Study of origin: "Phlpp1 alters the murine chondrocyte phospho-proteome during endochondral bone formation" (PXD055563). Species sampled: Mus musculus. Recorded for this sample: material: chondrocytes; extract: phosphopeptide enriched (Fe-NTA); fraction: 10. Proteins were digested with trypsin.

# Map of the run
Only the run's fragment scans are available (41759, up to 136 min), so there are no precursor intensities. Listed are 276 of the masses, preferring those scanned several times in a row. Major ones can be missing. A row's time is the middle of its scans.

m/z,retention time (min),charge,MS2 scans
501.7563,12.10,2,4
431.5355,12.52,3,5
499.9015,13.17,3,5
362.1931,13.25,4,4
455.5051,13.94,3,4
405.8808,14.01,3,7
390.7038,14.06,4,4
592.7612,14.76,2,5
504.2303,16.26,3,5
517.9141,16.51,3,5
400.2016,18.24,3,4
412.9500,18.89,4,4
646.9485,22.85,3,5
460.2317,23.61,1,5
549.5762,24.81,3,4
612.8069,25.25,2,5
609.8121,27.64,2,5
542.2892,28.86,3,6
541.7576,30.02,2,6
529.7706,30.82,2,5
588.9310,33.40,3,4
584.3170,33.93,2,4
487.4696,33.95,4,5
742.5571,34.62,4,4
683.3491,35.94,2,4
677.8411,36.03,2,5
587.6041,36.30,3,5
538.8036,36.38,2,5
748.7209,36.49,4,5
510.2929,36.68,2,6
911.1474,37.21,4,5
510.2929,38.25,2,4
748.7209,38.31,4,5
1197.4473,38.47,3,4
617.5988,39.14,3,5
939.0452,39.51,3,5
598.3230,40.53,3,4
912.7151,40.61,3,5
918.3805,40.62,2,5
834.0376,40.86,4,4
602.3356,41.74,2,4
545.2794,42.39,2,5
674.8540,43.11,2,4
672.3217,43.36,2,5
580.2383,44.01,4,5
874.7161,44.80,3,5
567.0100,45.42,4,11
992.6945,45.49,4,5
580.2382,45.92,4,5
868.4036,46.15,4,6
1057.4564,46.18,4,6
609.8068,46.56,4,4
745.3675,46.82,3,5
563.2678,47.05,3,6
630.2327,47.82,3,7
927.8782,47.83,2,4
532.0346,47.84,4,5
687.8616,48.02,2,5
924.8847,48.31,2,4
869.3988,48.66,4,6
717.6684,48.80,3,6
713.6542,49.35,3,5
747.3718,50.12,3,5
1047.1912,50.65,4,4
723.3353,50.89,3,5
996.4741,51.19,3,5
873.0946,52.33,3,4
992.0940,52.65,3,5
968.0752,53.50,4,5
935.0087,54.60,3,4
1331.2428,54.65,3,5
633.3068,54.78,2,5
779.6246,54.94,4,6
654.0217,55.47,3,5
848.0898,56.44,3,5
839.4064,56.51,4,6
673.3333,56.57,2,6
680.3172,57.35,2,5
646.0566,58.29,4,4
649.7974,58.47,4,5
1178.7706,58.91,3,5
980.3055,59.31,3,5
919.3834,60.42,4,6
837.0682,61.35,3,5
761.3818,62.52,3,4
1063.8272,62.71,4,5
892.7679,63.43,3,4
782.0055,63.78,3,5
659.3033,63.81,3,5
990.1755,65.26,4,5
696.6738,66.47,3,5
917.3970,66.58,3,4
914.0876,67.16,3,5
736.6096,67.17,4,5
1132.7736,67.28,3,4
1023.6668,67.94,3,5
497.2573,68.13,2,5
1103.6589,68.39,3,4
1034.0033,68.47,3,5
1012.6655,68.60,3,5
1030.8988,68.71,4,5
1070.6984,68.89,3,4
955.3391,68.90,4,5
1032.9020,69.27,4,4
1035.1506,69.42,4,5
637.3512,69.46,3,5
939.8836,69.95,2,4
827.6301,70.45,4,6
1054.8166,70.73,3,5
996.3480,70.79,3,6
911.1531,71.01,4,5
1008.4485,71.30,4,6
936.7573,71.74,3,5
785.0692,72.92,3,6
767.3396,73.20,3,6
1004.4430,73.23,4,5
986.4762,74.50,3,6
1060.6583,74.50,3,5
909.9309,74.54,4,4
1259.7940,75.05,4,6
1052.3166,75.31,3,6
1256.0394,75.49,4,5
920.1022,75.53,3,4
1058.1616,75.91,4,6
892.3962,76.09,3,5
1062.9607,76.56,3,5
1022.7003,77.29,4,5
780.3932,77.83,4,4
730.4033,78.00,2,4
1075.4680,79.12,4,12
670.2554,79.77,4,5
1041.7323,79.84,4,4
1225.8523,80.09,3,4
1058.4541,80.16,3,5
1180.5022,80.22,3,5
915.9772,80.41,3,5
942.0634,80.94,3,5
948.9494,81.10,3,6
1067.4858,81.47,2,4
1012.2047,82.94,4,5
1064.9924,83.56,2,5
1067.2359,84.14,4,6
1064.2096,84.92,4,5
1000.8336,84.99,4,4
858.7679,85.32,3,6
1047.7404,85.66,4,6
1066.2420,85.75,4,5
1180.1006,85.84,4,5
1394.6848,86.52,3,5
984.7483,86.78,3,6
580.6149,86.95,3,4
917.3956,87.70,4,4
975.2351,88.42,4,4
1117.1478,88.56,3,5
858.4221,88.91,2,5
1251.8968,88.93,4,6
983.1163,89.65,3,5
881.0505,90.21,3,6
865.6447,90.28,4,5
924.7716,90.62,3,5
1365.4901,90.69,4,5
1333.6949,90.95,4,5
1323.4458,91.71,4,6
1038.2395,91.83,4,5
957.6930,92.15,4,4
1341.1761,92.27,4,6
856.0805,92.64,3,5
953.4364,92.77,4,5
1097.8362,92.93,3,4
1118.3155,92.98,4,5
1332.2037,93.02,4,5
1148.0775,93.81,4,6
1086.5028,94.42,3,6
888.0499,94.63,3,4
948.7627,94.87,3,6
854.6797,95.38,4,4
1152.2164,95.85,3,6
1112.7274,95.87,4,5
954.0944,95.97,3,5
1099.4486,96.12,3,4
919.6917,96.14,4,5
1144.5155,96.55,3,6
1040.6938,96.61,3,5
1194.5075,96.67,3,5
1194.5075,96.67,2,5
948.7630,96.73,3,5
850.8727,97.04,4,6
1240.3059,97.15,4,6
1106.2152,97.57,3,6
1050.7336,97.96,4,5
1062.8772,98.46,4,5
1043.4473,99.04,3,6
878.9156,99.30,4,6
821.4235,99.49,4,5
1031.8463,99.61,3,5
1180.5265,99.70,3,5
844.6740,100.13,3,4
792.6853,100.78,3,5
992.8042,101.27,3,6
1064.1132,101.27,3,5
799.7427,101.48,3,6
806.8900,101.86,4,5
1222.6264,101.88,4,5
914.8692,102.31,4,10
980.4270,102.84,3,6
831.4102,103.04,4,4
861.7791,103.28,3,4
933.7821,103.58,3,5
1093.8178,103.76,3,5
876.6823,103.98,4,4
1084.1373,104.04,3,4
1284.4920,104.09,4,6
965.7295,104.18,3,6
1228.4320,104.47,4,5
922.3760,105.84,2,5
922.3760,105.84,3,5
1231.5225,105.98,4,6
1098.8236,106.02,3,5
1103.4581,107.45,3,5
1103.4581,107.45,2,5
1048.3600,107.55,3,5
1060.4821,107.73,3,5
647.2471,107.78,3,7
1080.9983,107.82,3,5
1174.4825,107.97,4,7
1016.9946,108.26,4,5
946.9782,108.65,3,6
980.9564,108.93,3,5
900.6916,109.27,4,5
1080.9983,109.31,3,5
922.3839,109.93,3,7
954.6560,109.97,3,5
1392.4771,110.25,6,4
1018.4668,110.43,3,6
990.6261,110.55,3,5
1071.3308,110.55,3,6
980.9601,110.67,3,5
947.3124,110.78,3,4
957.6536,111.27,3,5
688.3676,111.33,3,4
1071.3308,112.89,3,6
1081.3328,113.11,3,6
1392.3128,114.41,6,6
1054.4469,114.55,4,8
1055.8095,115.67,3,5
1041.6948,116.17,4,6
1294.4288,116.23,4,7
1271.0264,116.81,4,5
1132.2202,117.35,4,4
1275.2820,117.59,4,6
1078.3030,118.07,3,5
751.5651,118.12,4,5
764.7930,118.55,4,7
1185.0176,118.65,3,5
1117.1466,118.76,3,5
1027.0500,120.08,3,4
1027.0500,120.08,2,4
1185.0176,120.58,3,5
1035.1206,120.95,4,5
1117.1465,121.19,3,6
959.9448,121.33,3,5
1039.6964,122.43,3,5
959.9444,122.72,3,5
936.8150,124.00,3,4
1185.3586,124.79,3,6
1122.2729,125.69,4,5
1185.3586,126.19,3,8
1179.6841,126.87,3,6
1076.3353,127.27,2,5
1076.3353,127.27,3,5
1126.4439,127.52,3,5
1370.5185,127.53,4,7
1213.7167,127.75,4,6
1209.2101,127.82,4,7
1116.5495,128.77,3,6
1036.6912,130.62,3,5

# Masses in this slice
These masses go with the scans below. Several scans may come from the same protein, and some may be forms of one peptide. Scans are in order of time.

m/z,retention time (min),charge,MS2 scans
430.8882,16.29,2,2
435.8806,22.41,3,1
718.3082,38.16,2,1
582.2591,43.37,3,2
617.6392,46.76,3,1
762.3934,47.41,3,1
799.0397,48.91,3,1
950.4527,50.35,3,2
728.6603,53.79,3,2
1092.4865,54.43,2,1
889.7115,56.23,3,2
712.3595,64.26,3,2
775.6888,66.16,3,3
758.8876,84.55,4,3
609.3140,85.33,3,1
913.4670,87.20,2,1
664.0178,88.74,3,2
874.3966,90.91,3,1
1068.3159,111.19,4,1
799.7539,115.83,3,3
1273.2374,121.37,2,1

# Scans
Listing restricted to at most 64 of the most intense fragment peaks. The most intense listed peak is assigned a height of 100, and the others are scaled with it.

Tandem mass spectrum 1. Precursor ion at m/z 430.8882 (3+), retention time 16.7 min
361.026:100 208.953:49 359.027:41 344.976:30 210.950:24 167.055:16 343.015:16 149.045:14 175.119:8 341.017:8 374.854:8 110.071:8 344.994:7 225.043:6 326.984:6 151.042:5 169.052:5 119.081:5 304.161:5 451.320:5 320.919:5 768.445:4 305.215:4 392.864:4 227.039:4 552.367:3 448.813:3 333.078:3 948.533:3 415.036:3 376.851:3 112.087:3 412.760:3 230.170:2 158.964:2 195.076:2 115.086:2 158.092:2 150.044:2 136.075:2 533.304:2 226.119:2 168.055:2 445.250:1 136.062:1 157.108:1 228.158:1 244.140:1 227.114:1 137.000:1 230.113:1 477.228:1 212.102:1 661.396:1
Candidate peptides: not identified

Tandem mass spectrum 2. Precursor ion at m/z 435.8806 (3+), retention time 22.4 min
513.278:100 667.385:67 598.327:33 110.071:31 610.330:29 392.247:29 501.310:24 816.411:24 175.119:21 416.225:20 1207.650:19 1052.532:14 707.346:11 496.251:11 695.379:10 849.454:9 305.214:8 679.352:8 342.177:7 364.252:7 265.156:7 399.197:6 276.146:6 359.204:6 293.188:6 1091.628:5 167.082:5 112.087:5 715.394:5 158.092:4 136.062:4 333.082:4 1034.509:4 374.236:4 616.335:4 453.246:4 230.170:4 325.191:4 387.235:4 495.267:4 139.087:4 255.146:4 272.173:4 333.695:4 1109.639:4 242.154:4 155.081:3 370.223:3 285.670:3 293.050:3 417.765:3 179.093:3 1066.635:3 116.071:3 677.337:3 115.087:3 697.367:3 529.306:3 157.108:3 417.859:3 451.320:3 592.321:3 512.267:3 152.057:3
Candidate peptides:
* [+304.2071]-SHS[+79.9663]PPGPSR (confident)
Matched peaks:
110.07 H immonium
112.09 R-NH3 immonium
155.08 int(PG)
157.11 y1-H2O
158.09 y1-NH3
175.12 y1
265.16 b2++
305.21 intact tag
342.18 y3-NH3
359.20 y3
364.25 a1
392.25 b1
399.20 y4-NH3
416.23 y4
495.27 y5-H2O
496.25 y5-NH3
501.31 a2
513.28 y5
529.31 b2
592.32 y6-H2O
598.33 b3-H3PO4
610.33 y6
679.35 y7-H3PO4
695.38 b4-H3PO4
816.41 y8-H3PO4
849.45 b6-H3PO4

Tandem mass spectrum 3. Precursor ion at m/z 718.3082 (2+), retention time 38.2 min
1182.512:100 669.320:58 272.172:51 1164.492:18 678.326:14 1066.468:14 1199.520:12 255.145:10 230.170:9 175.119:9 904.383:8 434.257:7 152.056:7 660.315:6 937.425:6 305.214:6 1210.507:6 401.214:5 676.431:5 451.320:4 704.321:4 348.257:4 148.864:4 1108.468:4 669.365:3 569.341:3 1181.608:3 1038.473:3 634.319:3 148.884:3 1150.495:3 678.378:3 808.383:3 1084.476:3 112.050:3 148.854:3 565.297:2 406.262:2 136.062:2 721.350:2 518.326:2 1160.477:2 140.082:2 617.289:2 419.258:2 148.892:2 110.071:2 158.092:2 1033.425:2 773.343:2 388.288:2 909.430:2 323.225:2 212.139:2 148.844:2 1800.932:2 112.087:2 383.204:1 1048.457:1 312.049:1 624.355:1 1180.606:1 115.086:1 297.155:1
Candidate peptides:
* [+304.2071]-EMS[+79.9663]SSEEPR (confident)
Matched peaks:
112.09 R-NH3 immonium
158.09 y1-NH3
175.12 y1
255.15 y2-NH3
272.17 y2
305.21 intact tag
383.20 y3-H2O
401.21 y3
406.26 a1
434.26 b1
565.30 b2
617.29 y5
634.32 b3-H3PO4
669.32 prec-H3PO4++
704.32 y6
721.35 b4-H3PO4
773.34 y7-H3PO4
808.38 b5-H3PO4
904.38 y8-H3PO4
937.43 b6-H3PO4
1066.47 b7-H3PO4

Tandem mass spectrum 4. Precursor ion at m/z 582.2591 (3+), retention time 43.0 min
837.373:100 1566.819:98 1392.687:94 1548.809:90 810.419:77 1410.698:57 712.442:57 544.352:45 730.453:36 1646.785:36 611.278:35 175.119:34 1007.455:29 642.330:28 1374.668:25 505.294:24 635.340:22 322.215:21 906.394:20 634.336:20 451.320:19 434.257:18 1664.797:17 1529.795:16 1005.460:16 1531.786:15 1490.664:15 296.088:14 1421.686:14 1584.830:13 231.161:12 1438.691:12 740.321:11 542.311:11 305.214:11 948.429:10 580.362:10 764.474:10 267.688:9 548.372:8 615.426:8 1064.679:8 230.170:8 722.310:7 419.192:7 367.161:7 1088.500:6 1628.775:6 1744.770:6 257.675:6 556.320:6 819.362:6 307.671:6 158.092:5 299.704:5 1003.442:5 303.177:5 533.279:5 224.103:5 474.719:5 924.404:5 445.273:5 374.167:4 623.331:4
Candidate peptides:
* [+304.2071]-RT[+79.9663]VS[+79.9663]PEGYSER (confident)
Matched peaks:
158.09 y1-NH3
175.12 y1
231.16 b1++
305.21 intact tag
322.22 b3-H3PO4++
374.17 y3-NH3
419.19 y7++
544.35 b2-H3PO4
611.28 y5
642.33 b2
722.31 y6-H2O
740.32 y6
810.42 b4-H3PO4
819.36 y7-H2O
837.37 y7
906.39 y8-H3PO4
1744.77 prec

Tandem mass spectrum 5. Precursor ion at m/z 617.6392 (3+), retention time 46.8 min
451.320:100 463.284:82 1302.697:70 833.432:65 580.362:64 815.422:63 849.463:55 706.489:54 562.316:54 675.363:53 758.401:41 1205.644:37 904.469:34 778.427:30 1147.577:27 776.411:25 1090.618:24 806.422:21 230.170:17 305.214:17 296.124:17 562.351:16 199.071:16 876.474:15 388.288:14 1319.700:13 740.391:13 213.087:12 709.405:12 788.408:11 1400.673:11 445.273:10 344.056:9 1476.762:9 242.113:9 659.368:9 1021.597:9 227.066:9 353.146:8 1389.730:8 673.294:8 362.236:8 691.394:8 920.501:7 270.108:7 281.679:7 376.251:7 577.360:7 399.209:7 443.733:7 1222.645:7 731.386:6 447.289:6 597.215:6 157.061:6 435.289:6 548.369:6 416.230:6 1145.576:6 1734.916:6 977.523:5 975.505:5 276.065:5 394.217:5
Candidate peptides:
* [+304.2071]-GTPDTGAAS[+79.9663]EEK[+304.2071] (confident)
Matched peaks:
213.09 int(PD)
281.68 y2-H2O++
305.21 intact tag
362.24 b1
435.29 a2
445.27 b2-H2O
451.32 y1
463.28 b2
562.35 y2-H2O
580.36 y2
675.36 b4
691.39 y3-H2O
709.41 y3
758.40 b5-H2O
776.41 b5
778.43 y4-H3PO4
815.42 b6-H2O
833.43 b6
849.46 y5-H3PO4
876.47 a7
904.47 b7
920.50 y6-H3PO4
975.51 b8
977.52 y7-H3PO4

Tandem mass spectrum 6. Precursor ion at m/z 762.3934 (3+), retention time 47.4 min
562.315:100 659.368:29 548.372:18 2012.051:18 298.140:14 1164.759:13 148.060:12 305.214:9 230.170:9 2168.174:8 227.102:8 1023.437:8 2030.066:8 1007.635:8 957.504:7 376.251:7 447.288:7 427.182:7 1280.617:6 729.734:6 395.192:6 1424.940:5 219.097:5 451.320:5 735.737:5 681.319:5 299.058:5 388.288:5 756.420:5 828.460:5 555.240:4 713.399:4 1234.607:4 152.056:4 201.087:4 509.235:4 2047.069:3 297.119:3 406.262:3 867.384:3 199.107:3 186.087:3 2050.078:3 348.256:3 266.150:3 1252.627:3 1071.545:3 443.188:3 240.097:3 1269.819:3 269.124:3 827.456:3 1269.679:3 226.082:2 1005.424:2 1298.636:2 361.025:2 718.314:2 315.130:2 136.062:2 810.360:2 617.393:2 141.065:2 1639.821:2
Candidate peptides:
* [+304.2071]-TC[+57.0215]DEGSS[+79.9663]PSK[+304.2071]PK[+304.2071] (confident)
Matched peaks:
305.21 intact tag
406.26 b1
451.32 y1
548.37 y2
617.39 y6-H3PO4++
681.32 b3
729.73 prec-H3PO4+++
810.36 b4
867.38 b5
1023.44 b7-H3PO4
1164.76 y5
1639.82 b10-H3PO4

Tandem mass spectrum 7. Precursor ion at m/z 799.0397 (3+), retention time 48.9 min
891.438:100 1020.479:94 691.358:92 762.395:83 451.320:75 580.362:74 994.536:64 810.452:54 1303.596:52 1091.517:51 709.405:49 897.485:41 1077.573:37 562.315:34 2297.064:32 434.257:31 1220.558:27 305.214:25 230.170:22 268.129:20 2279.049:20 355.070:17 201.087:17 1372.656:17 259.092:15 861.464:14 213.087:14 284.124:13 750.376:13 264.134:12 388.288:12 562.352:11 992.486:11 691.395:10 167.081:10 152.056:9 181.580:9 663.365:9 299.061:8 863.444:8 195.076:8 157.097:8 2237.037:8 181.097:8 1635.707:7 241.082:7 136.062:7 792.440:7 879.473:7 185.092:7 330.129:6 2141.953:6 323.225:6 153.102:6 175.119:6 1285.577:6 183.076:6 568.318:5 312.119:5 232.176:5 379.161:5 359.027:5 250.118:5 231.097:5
Candidate peptides:
* [+304.2071]-EQEAEEAET[+79.9663]PSTEEK[+304.2071] (confident)
Matched peaks:
157.10 int(PS-CO)
167.08 int(PS-H2O)
183.08 int(EA-H2O)
185.09 int(PS)
201.09 int(EA)
213.09 int(TE-H2O)
231.10 int(TE)
241.08 int(EE-H2O)
259.09 int(EE)
305.21 intact tag
312.12 int(EAE-H2O)
330.13 int(EAE)
434.26 b1
451.32 y1
562.32 b2
562.35 y2-H2O
580.36 y2
663.37 a3
691.36 b3
691.40 y3-H2O
709.41 y3
762.40 b4
792.44 y4-H2O
810.45 y4
863.44 a5
879.47 y5-H2O
891.44 b5
897.49 y5
992.49 a6
994.54 y6
1020.48 b6
1077.57 y7-H3PO4
1091.52 b7
1220.56 b8
1303.60 b9-H3PO4

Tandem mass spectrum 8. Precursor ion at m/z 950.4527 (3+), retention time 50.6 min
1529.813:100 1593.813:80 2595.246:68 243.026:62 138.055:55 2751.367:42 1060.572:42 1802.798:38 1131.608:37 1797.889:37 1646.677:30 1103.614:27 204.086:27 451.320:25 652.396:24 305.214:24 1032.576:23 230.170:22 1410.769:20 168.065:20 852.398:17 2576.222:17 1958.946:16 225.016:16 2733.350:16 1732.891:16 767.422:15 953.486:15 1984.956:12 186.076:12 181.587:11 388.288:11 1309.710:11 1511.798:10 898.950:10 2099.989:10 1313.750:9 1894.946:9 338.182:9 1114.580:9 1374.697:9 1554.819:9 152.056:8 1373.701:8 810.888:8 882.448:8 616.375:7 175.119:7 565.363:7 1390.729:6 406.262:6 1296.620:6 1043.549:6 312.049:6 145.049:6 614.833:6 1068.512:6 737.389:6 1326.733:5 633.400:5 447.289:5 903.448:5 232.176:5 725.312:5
Candidate peptides:
* [+304.2071]-TARPNSEAPLS[+79.9663]GSEDADDSNK[+304.2071] (likely)
* [+304.2071]-TARPNSEAPLSGS[+79.9663]EDADDSNK[+304.2071] (unlikely)
Matched peaks (first sequence):
305.21 intact tag
406.26 b1
451.32 y1
565.36 y2
614.83 b9++
616.38 b3-NH3
633.40 b3
652.40 y3
767.42 y4
810.89 y13-H3PO4++
882.45 y5
953.49 y6
1032.58 a7
1043.55 b7-NH3
1060.57 b7
1068.51 y7
1103.61 a8
1114.58 b8-NH3
1131.61 b8
1410.77 b11-H3PO4
1554.82 b13-H3PO4
1984.96 b17-H3PO4
2099.99 b18-H3PO4

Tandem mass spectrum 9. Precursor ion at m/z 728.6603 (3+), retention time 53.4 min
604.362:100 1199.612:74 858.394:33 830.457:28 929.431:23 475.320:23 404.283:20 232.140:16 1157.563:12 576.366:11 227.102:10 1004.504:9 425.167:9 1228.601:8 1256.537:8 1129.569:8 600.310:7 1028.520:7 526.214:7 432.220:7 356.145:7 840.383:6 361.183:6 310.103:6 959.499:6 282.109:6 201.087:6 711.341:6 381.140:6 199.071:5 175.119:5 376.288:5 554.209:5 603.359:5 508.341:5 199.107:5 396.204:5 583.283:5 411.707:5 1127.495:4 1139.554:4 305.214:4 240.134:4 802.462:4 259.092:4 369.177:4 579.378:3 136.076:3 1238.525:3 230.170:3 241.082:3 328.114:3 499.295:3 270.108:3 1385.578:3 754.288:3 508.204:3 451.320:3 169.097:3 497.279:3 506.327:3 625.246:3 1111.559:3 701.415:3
Candidate peptides:
* [+304.2071]-VAEPEES[+79.9663]EAEEPAAEGR (confident)
Matched peaks:
169.10 int(PA)
175.12 y1
199.11 int(EP-CO)
201.09 int(AE)
227.10 int(EP)
232.14 y2
240.13 int(PAA)
241.08 int(EE-H2O)
259.09 int(EE)
305.21 intact tag
356.15 int(EPE)
361.18 y3
369.18 int(EPAA)
376.29 a1
404.28 b1
432.22 y4
475.32 b2
576.37 a3
583.28 y6-NH3
600.31 y6
604.36 b3
701.42 b4
711.34 y7-H2O
802.46 a5
830.46 b5
840.38 y8-H2O
858.39 y8
929.43 y9
959.50 b6
1028.52 b7-H3PO4
1127.50 y11-H3PO4
1157.56 b8-H3PO4
1228.60 b9-H3PO4
1256.54 y12-H3PO4
1385.58 y13-H3PO4

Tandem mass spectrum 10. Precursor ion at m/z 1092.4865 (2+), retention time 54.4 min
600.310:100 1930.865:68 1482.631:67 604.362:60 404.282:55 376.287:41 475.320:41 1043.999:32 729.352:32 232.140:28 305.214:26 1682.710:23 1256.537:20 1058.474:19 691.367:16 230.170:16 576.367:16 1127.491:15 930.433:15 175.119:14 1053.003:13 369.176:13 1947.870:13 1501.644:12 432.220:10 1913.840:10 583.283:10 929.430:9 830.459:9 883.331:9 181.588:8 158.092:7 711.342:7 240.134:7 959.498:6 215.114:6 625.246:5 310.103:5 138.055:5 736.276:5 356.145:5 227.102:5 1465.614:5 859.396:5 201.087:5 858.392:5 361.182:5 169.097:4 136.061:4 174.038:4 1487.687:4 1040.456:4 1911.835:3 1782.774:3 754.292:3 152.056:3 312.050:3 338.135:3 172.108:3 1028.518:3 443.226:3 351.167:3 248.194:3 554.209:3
Same neutral mass as scan 9, in a different charge state. Shared peaks include that scan's b6, y1, y2, y3, y4, y6, y8 and y9.
Candidate peptides:
* [+304.2071]-VAEPEES[+79.9663]EAEEPAAEGR (confident)
Matched peaks:
158.09 y1-NH3
169.10 int(PA)
175.12 y1
201.09 int(AE)
215.11 y2-NH3
227.10 int(EP)
232.14 y2
240.13 int(PAA)
305.21 intact tag
338.14 int(EPE-H2O)
356.15 int(EPE)
361.18 y3
369.18 int(EPAA)
376.29 a1
404.28 b1
432.22 y4
475.32 b2
576.37 a3
583.28 y6-NH3
600.31 y6
604.36 b3
711.34 y7-H2O
729.35 y7
830.46 b5
858.39 y8
859.40 y8 iso1
929.43 y9
959.50 b6
1028.52 b7-H3PO4
1040.46 y10-H2O
1058.47 y10
1127.49 y11-H3PO4
1256.54 y12-H3PO4
1482.63 y14-H3PO4
1682.71 y16-H3PO4

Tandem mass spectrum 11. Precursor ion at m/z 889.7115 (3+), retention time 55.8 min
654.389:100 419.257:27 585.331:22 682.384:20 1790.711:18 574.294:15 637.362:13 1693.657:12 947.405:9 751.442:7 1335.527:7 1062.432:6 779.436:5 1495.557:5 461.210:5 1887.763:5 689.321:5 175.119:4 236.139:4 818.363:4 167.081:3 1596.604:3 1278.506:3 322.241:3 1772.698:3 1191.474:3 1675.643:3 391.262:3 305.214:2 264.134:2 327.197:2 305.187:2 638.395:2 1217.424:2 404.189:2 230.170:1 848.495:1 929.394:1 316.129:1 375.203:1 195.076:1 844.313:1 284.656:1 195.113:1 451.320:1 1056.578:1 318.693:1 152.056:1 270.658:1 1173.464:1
Candidate peptides:
* [+304.2071]-NPS[+79.9663]PPPPTC[+57.0215]GSEDEEDLGGGDR (confident)
Matched peaks:
175.12 y1
195.11 int(PP)
305.21 intact tag
391.26 a1
404.19 y4
419.26 b1
461.21 y5
574.29 y6
585.33 b3-H3PO4
682.38 b4-H3PO4
689.32 y7
779.44 b5-H3PO4
818.36 y8
929.39 y9-H2O
947.41 y9
1062.43 y10
1173.46 y11-H2O
1191.47 y11
1278.51 y12
1335.53 y13
1495.56 y14
1596.60 y15
1675.64 y16-H2O
1693.66 y16
1772.70 y17-H2O
1790.71 y17
1887.76 y18

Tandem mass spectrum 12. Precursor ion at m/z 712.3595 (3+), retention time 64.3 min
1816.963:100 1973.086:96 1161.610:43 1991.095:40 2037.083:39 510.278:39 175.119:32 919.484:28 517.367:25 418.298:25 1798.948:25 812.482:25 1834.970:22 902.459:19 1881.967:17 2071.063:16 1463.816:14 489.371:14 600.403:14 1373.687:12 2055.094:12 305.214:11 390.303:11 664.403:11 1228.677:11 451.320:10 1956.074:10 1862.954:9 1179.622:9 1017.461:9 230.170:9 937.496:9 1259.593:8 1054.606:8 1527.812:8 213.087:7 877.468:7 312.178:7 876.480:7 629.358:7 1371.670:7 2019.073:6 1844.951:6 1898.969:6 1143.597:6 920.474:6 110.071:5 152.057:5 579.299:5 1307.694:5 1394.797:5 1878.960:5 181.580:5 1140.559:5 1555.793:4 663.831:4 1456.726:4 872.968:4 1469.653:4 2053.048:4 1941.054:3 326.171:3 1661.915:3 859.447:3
Candidate peptides:
* [+304.2071]-IVM[+15.9949]PDLEPSRS[+79.9663]PTHR (confident)
Matched peaks:
110.07 H immonium
175.12 y1
305.21 intact tag
312.18 y2
326.17 int(PDL)
390.30 a1
418.30 b1
489.37 a2
510.28 y4
517.37 b2
579.30 y5-H3PO4
600.40 b3-CH4SO
664.40 b3
812.48 b5-CH4SO
876.48 b5
919.48 y8-H3PO4
1017.46 y8
1054.61 b7-CH4SO
1161.61 y10-H3PO4
1259.59 y10
1373.69 y12-H3PO4
1394.80 b10-CH4SO
1527.81 b11-H3PO4

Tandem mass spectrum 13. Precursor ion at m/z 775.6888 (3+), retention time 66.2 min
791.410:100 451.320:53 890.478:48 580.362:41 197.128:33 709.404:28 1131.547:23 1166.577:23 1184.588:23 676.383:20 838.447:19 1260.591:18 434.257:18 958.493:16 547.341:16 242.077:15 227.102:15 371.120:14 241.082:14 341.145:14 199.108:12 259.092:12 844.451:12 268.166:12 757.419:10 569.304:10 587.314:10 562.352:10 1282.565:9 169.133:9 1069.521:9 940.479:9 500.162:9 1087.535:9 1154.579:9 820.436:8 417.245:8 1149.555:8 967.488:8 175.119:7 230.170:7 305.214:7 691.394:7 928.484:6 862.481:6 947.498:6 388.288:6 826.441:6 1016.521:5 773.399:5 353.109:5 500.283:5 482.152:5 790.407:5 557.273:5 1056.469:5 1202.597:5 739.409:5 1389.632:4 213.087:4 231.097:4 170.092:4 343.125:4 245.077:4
Candidate peptides:
* [+304.2071]-EIEDVGS[+79.9663]DEEEEEK[+304.2071] (confident)
Matched peaks:
231.10 int(EE-CO)
241.08 int(EE-H2O)
245.08 int(ED)
259.09 int(EE)
305.21 intact tag
434.26 b1
451.32 y1
547.34 b2
562.35 y2-H2O
580.36 y2
676.38 b3
691.39 y3-H2O
709.40 y3
773.40 b4-H2O
791.41 b4
820.44 y4-H2O
838.45 y4
862.48 a5
890.48 b5
947.50 b6
967.49 y5
1016.52 b7-H3PO4
1131.55 b8-H3PO4
1260.59 b9-H3PO4
1389.63 b10-H3PO4

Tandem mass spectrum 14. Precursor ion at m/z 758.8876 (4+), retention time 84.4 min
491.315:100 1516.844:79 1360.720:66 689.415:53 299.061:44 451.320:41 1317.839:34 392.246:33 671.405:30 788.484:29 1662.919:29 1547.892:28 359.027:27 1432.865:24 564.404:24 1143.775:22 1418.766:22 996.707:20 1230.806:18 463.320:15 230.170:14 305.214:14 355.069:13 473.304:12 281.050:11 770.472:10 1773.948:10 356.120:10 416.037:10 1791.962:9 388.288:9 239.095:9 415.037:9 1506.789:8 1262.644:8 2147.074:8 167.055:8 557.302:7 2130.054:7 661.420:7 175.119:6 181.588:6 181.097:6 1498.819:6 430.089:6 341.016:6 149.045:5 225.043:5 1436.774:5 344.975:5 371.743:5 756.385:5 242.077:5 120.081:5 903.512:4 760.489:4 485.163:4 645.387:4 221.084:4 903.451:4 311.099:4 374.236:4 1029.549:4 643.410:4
Candidate peptides:
* [+304.2071]-SVPTVDS[+79.9663]GNEDDDSSFK[+304.2071]IK[+304.2071] (confident)
Matched peaks:
120.08 F immonium
305.21 intact tag
392.25 b1
451.32 y1
463.32 a2
473.30 b2-H2O
491.32 b2
564.40 y2
661.42 a4
671.41 b4-H2O
689.42 b4
760.49 a5
770.47 b5-H2O
788.48 b5
903.51 b6
996.71 y3
1029.55 b8-H3PO4
1143.78 y4
1230.81 y5
1317.84 y6
1432.87 y7
1547.89 y8
1662.92 y9
1773.95 y10-H2O
1791.96 y10
2147.07 y14-H3PO4

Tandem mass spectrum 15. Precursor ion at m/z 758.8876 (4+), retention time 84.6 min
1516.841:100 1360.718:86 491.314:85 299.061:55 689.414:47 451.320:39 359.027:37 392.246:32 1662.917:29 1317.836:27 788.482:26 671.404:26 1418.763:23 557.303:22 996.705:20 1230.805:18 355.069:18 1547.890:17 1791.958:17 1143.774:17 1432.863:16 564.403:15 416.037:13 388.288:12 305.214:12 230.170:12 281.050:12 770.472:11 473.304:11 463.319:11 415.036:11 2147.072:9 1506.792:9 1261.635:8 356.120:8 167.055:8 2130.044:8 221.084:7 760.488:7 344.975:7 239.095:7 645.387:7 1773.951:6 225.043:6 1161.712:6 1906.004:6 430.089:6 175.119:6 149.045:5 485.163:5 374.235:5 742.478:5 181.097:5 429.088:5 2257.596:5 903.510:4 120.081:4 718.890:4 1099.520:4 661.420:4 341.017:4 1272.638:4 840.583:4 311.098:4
Same precursor as scan 14 and at about the same time. The peaks in common include scan 14's y3, y4, y5, y6, y7, y8, y9 and y10.
Candidate peptides:
* [+304.2071]-SVPTVDS[+79.9663]GNEDDDSSFK[+304.2071]IK[+304.2071] (confident)
Matched peaks:
120.08 F immonium
305.21 intact tag
392.25 b1
451.32 y1
463.32 a2
473.30 b2-H2O
491.31 b2
564.40 y2
661.42 a4
671.40 b4-H2O
689.41 b4
760.49 a5
770.47 b5-H2O
788.48 b5
903.51 b6
996.71 y3
1143.77 y4
1230.81 y5
1272.64 b10-H3PO4
1317.84 y6
1432.86 y7
1547.89 y8
1662.92 y9
1773.95 y10-H2O
1791.96 y10
1906.00 y11
2147.07 y14-H3PO4

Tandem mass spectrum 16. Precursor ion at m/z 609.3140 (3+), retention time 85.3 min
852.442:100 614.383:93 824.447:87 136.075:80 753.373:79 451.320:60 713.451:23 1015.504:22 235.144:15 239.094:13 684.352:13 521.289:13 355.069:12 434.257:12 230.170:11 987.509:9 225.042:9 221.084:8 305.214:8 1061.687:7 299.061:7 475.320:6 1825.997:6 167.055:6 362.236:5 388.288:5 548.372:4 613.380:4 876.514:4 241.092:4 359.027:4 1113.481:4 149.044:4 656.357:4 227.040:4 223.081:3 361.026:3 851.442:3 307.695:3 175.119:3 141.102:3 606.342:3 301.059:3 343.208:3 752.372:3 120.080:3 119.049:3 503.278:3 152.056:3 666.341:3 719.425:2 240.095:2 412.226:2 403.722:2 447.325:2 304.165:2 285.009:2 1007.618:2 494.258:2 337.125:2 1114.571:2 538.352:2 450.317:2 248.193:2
Candidate peptides:
* [+304.2071]-ESYS[+79.9663]VYVYK[+304.2071] (confident)
Matched peaks:
136.08 Y immonium
305.21 intact tag
307.70 y2++
434.26 b1
451.32 y1
503.28 b2-H2O
521.29 b2
614.38 y2
656.36 a3
666.34 b3-H2O
684.35 b3
713.45 y3
753.37 b4-H3PO4
852.44 b5-H3PO4
876.51 y4
1015.50 b6-H3PO4
1113.48 b6
1114.57 b7-H3PO4

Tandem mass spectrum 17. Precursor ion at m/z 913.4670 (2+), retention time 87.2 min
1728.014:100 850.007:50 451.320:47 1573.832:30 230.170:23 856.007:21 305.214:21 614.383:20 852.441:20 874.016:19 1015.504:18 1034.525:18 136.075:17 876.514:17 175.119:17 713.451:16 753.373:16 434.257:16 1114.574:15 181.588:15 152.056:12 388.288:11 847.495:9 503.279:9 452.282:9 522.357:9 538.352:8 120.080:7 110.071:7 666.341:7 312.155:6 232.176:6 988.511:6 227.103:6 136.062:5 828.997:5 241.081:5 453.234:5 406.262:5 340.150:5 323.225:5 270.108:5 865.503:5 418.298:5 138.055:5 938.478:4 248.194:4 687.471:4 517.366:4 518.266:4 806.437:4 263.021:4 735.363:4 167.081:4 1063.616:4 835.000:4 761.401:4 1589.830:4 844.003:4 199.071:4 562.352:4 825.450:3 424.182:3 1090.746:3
Same neutral mass as scan 16, at another charge, but 2 min later. A modification may sit on another residue here, which would move the fragments between the two sites. The peaks in common include that scan's b1, y1, y2, y3 and y4.
Candidate peptides:
* [+304.2071]-ES[+79.9663]YSVYVYK[+304.2071] (possible)
* [+304.2071]-ESYS[+79.9663]VYVYK[+304.2071] (possible)
Matched peaks (first sequence):
136.08 Y immonium
305.21 intact tag
406.26 a1
434.26 b1
451.32 y1
503.28 b2-H3PO4
614.38 y2
666.34 b3-H3PO4
713.45 y3
753.37 b4-H3PO4
852.44 b5-H3PO4
876.51 y4
1015.50 b6-H3PO4
1114.57 b7-H3PO4

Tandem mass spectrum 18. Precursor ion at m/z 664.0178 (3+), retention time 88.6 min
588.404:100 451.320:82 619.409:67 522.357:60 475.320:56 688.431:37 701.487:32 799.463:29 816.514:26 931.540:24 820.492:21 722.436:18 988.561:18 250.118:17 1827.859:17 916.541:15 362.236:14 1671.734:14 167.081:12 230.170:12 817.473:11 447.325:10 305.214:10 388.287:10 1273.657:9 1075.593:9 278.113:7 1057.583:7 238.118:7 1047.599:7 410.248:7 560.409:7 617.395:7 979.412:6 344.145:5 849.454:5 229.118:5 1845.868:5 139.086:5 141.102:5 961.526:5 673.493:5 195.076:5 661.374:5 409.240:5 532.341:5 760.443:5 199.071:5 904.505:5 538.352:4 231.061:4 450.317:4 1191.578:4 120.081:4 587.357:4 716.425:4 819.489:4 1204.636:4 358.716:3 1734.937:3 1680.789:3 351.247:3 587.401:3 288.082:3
Candidate peptides:
* [+304.2071]-GILLDDGSES[+79.9663]PAK[+304.2071] (confident)
Matched peaks:
229.12 int(LD)
231.06 int(DD)
288.08 int(DDG)
305.21 intact tag
344.15 int(LDD)
362.24 b1
409.24 y5-H3PO4++
447.33 a2
451.32 y1
475.32 b2
522.36 y2
560.41 a3
588.40 b3
619.41 y3
673.49 a4
688.43 y4-H3PO4
701.49 b4
816.51 b5
817.47 y5-H3PO4
904.51 y6-H3PO4
931.54 b6
961.53 y7-H3PO4
988.56 b7
1047.60 a8
1057.58 b8-H2O
1075.59 b8
1191.58 y9-H3PO4
1204.64 b9
1273.66 b10-H3PO4

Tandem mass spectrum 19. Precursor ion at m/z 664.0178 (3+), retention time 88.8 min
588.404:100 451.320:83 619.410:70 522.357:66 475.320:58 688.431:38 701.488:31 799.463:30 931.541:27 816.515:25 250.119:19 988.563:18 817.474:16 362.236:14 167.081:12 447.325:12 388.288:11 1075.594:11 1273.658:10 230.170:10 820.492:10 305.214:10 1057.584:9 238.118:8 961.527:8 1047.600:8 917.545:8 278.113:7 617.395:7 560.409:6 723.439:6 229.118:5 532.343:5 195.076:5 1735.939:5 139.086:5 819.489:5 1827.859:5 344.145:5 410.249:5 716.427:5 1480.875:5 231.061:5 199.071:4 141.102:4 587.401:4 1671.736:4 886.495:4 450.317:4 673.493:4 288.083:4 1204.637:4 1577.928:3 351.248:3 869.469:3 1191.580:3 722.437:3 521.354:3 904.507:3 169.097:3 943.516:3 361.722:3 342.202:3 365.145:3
The same precursor as scan 18 and at about the same time. Recurring here: that scan's b5, b6, b7, b8, b9, y1, y2 and y3.
Candidate peptides:
* [+304.2071]-GILLDDGSES[+79.9663]PAK[+304.2071] (confident)
Matched peaks:
141.10 int(PA-CO)
169.10 int(PA)
229.12 int(LD)
231.06 int(DD)
288.08 int(DDG)
305.21 intact tag
342.20 int(LLD)
344.15 int(LDD)
362.24 b1
447.33 a2
451.32 y1
475.32 b2
522.36 y2
560.41 a3
588.40 b3
619.41 y3
673.49 a4
688.43 y4-H3PO4
701.49 b4
816.52 b5
817.47 y5-H3PO4
904.51 y6-H3PO4
931.54 b6
961.53 y7-H3PO4
988.56 b7
1047.60 a8
1057.58 b8-H2O
1075.59 b8
1191.58 y9-H3PO4
1204.64 b9
1273.66 b10-H3PO4

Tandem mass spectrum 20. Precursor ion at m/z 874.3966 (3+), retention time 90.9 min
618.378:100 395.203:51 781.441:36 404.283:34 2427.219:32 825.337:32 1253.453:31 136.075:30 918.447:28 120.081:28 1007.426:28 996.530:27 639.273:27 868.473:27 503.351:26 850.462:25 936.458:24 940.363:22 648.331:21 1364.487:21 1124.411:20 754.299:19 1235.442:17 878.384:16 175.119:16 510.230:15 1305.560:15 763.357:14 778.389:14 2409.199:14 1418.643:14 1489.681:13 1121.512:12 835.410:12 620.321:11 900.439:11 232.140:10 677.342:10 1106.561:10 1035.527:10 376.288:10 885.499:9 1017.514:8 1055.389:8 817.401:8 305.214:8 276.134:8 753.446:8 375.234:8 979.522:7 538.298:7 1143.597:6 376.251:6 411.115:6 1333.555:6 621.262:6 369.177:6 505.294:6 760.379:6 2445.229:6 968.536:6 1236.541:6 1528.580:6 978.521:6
Candidate peptides:
* [+304.2071]-AEDGTGTVAIS[+79.9663]DIEDDSGELSR (confident)
Matched peaks:
175.12 y1
305.21 intact tag
375.23 y3
376.25 b1
505.29 b2
620.32 b3
648.33 y6
677.34 b4
760.38 b5-H2O
763.36 y7
778.39 b5
817.40 b6-H2O
835.41 b6
878.38 y8
918.45 b7-H2O
936.46 b7
1007.43 y9
1017.51 b8-H2O
1035.53 b8
1106.56 b9

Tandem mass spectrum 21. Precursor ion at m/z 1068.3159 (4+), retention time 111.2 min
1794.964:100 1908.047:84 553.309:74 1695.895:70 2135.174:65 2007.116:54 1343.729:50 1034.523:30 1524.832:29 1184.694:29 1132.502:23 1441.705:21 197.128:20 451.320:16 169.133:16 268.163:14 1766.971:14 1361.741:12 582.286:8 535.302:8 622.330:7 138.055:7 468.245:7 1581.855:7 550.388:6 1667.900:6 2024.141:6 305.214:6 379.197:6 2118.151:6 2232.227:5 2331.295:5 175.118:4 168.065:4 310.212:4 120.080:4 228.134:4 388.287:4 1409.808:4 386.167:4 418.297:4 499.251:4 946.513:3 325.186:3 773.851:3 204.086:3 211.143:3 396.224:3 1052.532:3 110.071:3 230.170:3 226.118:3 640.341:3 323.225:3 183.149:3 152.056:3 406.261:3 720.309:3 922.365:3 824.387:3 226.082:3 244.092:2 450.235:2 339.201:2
Candidate peptides:
* [+304.2071]-TEPLRPSVPQN[+0.9840]GNVLVQPVAAENIPVIPLS[+79.9663]DSPPPSR (probable)
Matched peaks:
169.13 int(VP-CO)
175.12 y1
183.15 int(PL-CO)
197.13 int(VP)
211.14 int(PL)
226.12 int(PQ)
228.13 int(VQ)
244.09 int(QN[+0.9840])
268.16 int(PVA)
305.21 intact tag
310.21 int(IPV)
325.19 int(VPQ)
339.20 int(PVAA)
379.20 int(SPPP)
386.17 int(N[+0.9840]GNV)
396.22 int(QPVA)
406.26 b1
468.25 int(PVAAE)
535.30 b2
553.31 y5
582.29 int(PVAAEN)
622.33 y6-H2O
640.34 y6
824.39 y8-H3PO4
922.37 y8
1034.52 y10-H3PO4
1132.50 y10
1184.69 b8
1343.73 y13-H3PO4
1409.81 b10
1441.71 y13
1524.83 b11
1581.86 b12
1667.90 a13
1695.90 b13
1766.97 b31-H3PO4++
1794.96 b14
1908.05 b15
2007.12 b16
2118.15 b17-NH3
2135.17 b17
2232.23 b18
2331.30 b19

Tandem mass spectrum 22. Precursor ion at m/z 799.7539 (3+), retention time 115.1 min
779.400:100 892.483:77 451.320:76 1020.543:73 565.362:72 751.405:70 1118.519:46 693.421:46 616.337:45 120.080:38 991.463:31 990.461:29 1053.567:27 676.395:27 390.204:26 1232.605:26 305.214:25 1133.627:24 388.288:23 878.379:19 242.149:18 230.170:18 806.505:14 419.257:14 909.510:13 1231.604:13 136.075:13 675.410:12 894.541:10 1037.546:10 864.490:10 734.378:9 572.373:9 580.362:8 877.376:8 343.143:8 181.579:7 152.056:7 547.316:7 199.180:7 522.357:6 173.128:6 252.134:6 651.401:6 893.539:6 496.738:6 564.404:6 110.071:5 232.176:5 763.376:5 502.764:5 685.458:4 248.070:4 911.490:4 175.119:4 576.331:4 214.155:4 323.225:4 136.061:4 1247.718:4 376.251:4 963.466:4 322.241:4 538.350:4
Candidate peptides:
* [+304.2071]-NQS[+79.9663]YLQLLC[+57.0215]SLQNK[+304.2071] (confident)
Matched peaks:
136.08 Y immonium
214.16 int(LQ-CO)
242.15 int(LQ)
248.07 int(C[+57.0215]S)
305.21 intact tag
419.26 b1
451.32 y1
547.32 b2
565.36 y2
616.34 b3-H3PO4
675.41 y3-H2O
676.40 y3-NH3
693.42 y3
779.40 b4-H3PO4
806.51 y4
877.38 b4
892.48 b5-H3PO4
893.54 y5
990.46 b5
991.46 b5 iso1
1020.54 b6-H3PO4
1053.57 y6
1118.52 b6
1133.63 b7-H3PO4
1231.60 b7

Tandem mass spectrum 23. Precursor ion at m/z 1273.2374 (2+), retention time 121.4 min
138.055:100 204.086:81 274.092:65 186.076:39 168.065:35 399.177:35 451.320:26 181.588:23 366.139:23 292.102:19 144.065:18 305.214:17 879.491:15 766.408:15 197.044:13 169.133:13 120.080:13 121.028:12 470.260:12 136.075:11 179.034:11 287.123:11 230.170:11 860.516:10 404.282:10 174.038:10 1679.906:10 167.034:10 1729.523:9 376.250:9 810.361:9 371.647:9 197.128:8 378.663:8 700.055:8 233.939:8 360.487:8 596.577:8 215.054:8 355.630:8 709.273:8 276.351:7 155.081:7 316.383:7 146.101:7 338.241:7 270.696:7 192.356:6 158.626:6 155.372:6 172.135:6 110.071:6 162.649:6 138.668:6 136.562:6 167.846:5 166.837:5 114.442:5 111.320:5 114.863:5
Candidate peptides: unassigned

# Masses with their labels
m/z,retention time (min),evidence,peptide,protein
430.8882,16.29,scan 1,unknown,-
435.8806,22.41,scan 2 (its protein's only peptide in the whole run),[+304.2071]-SHS[+79.9663]PPGPSR,Rbm20 (rests on one peptide)
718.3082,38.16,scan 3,[+304.2071]-EMS[+79.9663]SSEEPR,Nktr
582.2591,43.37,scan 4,[+304.2071]-RT[+79.9663]VS[+79.9663]PEGYSER,Nktr
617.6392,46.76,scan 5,[+304.2071]-GTPDTGAAS[+79.9663]EEK[+304.2071],Eif5b
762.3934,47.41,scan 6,[+304.2071]-TC[+57.0215]DEGSS[+79.9663]PSK[+304.2071]PK[+304.2071],Nktr
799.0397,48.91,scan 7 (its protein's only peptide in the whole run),[+304.2071]-EQEAEEAET[+79.9663]PSTEEK[+304.2071],Dcps (rests on one peptide)
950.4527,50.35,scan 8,[+304.2071]-TARPNSEAPLS[+79.9663]GSEDADDSNK[+304.2071] (site uncertain),Eif5b
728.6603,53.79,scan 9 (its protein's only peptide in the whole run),[+304.2071]-VAEPEES[+79.9663]EAEEPAAEGR,Mxra7 (rests on one peptide)
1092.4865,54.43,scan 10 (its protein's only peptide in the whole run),[+304.2071]-VAEPEES[+79.9663]EAEEPAAEGR,Mxra7 (rests on one peptide)
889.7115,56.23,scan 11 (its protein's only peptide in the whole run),[+304.2071]-NPS[+79.9663]PPPPTC[+57.0215]GSEDEEDLGGGDR,Saal1 (rests on one peptide)
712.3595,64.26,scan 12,[+304.2071]-IVM[+15.9949]PDLEPSRS[+79.9663]PTHR,Nktr
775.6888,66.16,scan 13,[+304.2071]-EIEDVGS[+79.9663]DEEEEEK[+304.2071],Hsp90aa1
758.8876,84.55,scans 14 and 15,[+304.2071]-SVPTVDS[+79.9663]GNEDDDSSFK[+304.2071]IK[+304.2071],Eif5b
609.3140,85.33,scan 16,[+304.2071]-ESYS[+79.9663]VYVYK[+304.2071],H2bc4 (or a close relative)
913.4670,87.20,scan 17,[+304.2071]-ES[+79.9663]YSVYVYK[+304.2071] (site uncertain),H2bc4 (or a close relative)
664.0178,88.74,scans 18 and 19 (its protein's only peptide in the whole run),[+304.2071]-GILLDDGSES[+79.9663]PAK[+304.2071],Rbl2 (rests on one peptide)
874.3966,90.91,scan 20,[+304.2071]-AEDGTGTVAIS[+79.9663]DIEDDSGELSR,Ssx2ip
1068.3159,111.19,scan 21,[+304.2071]-TEPLRPSVPQN[+0.9840]GNVLVQPVAAENIPVIPLS[+79.9663]DSPPPSR,Nktr
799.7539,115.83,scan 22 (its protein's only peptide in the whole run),[+304.2071]-NQS[+79.9663]YLQLLC[+57.0215]SLQNK[+304.2071],Zwint (rests on one peptide)
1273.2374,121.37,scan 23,unknown,-

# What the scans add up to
- Scans 3, 4, 6, 12 and 21: 5 peptides of NK-tumor recognition protein (Nktr, P30415). These scans cover residues 241-249, 252-262, 460-474, 580-616 and 1054-1065 of its 1453 residues.
- Scans 5, 8, 14 and 15: 3 peptides of Eukaryotic translation initiation factor 5B (Eif5b, Q05D44). These scans cover residues 127-147, 209-227 and 286-297 of its 1216 residues.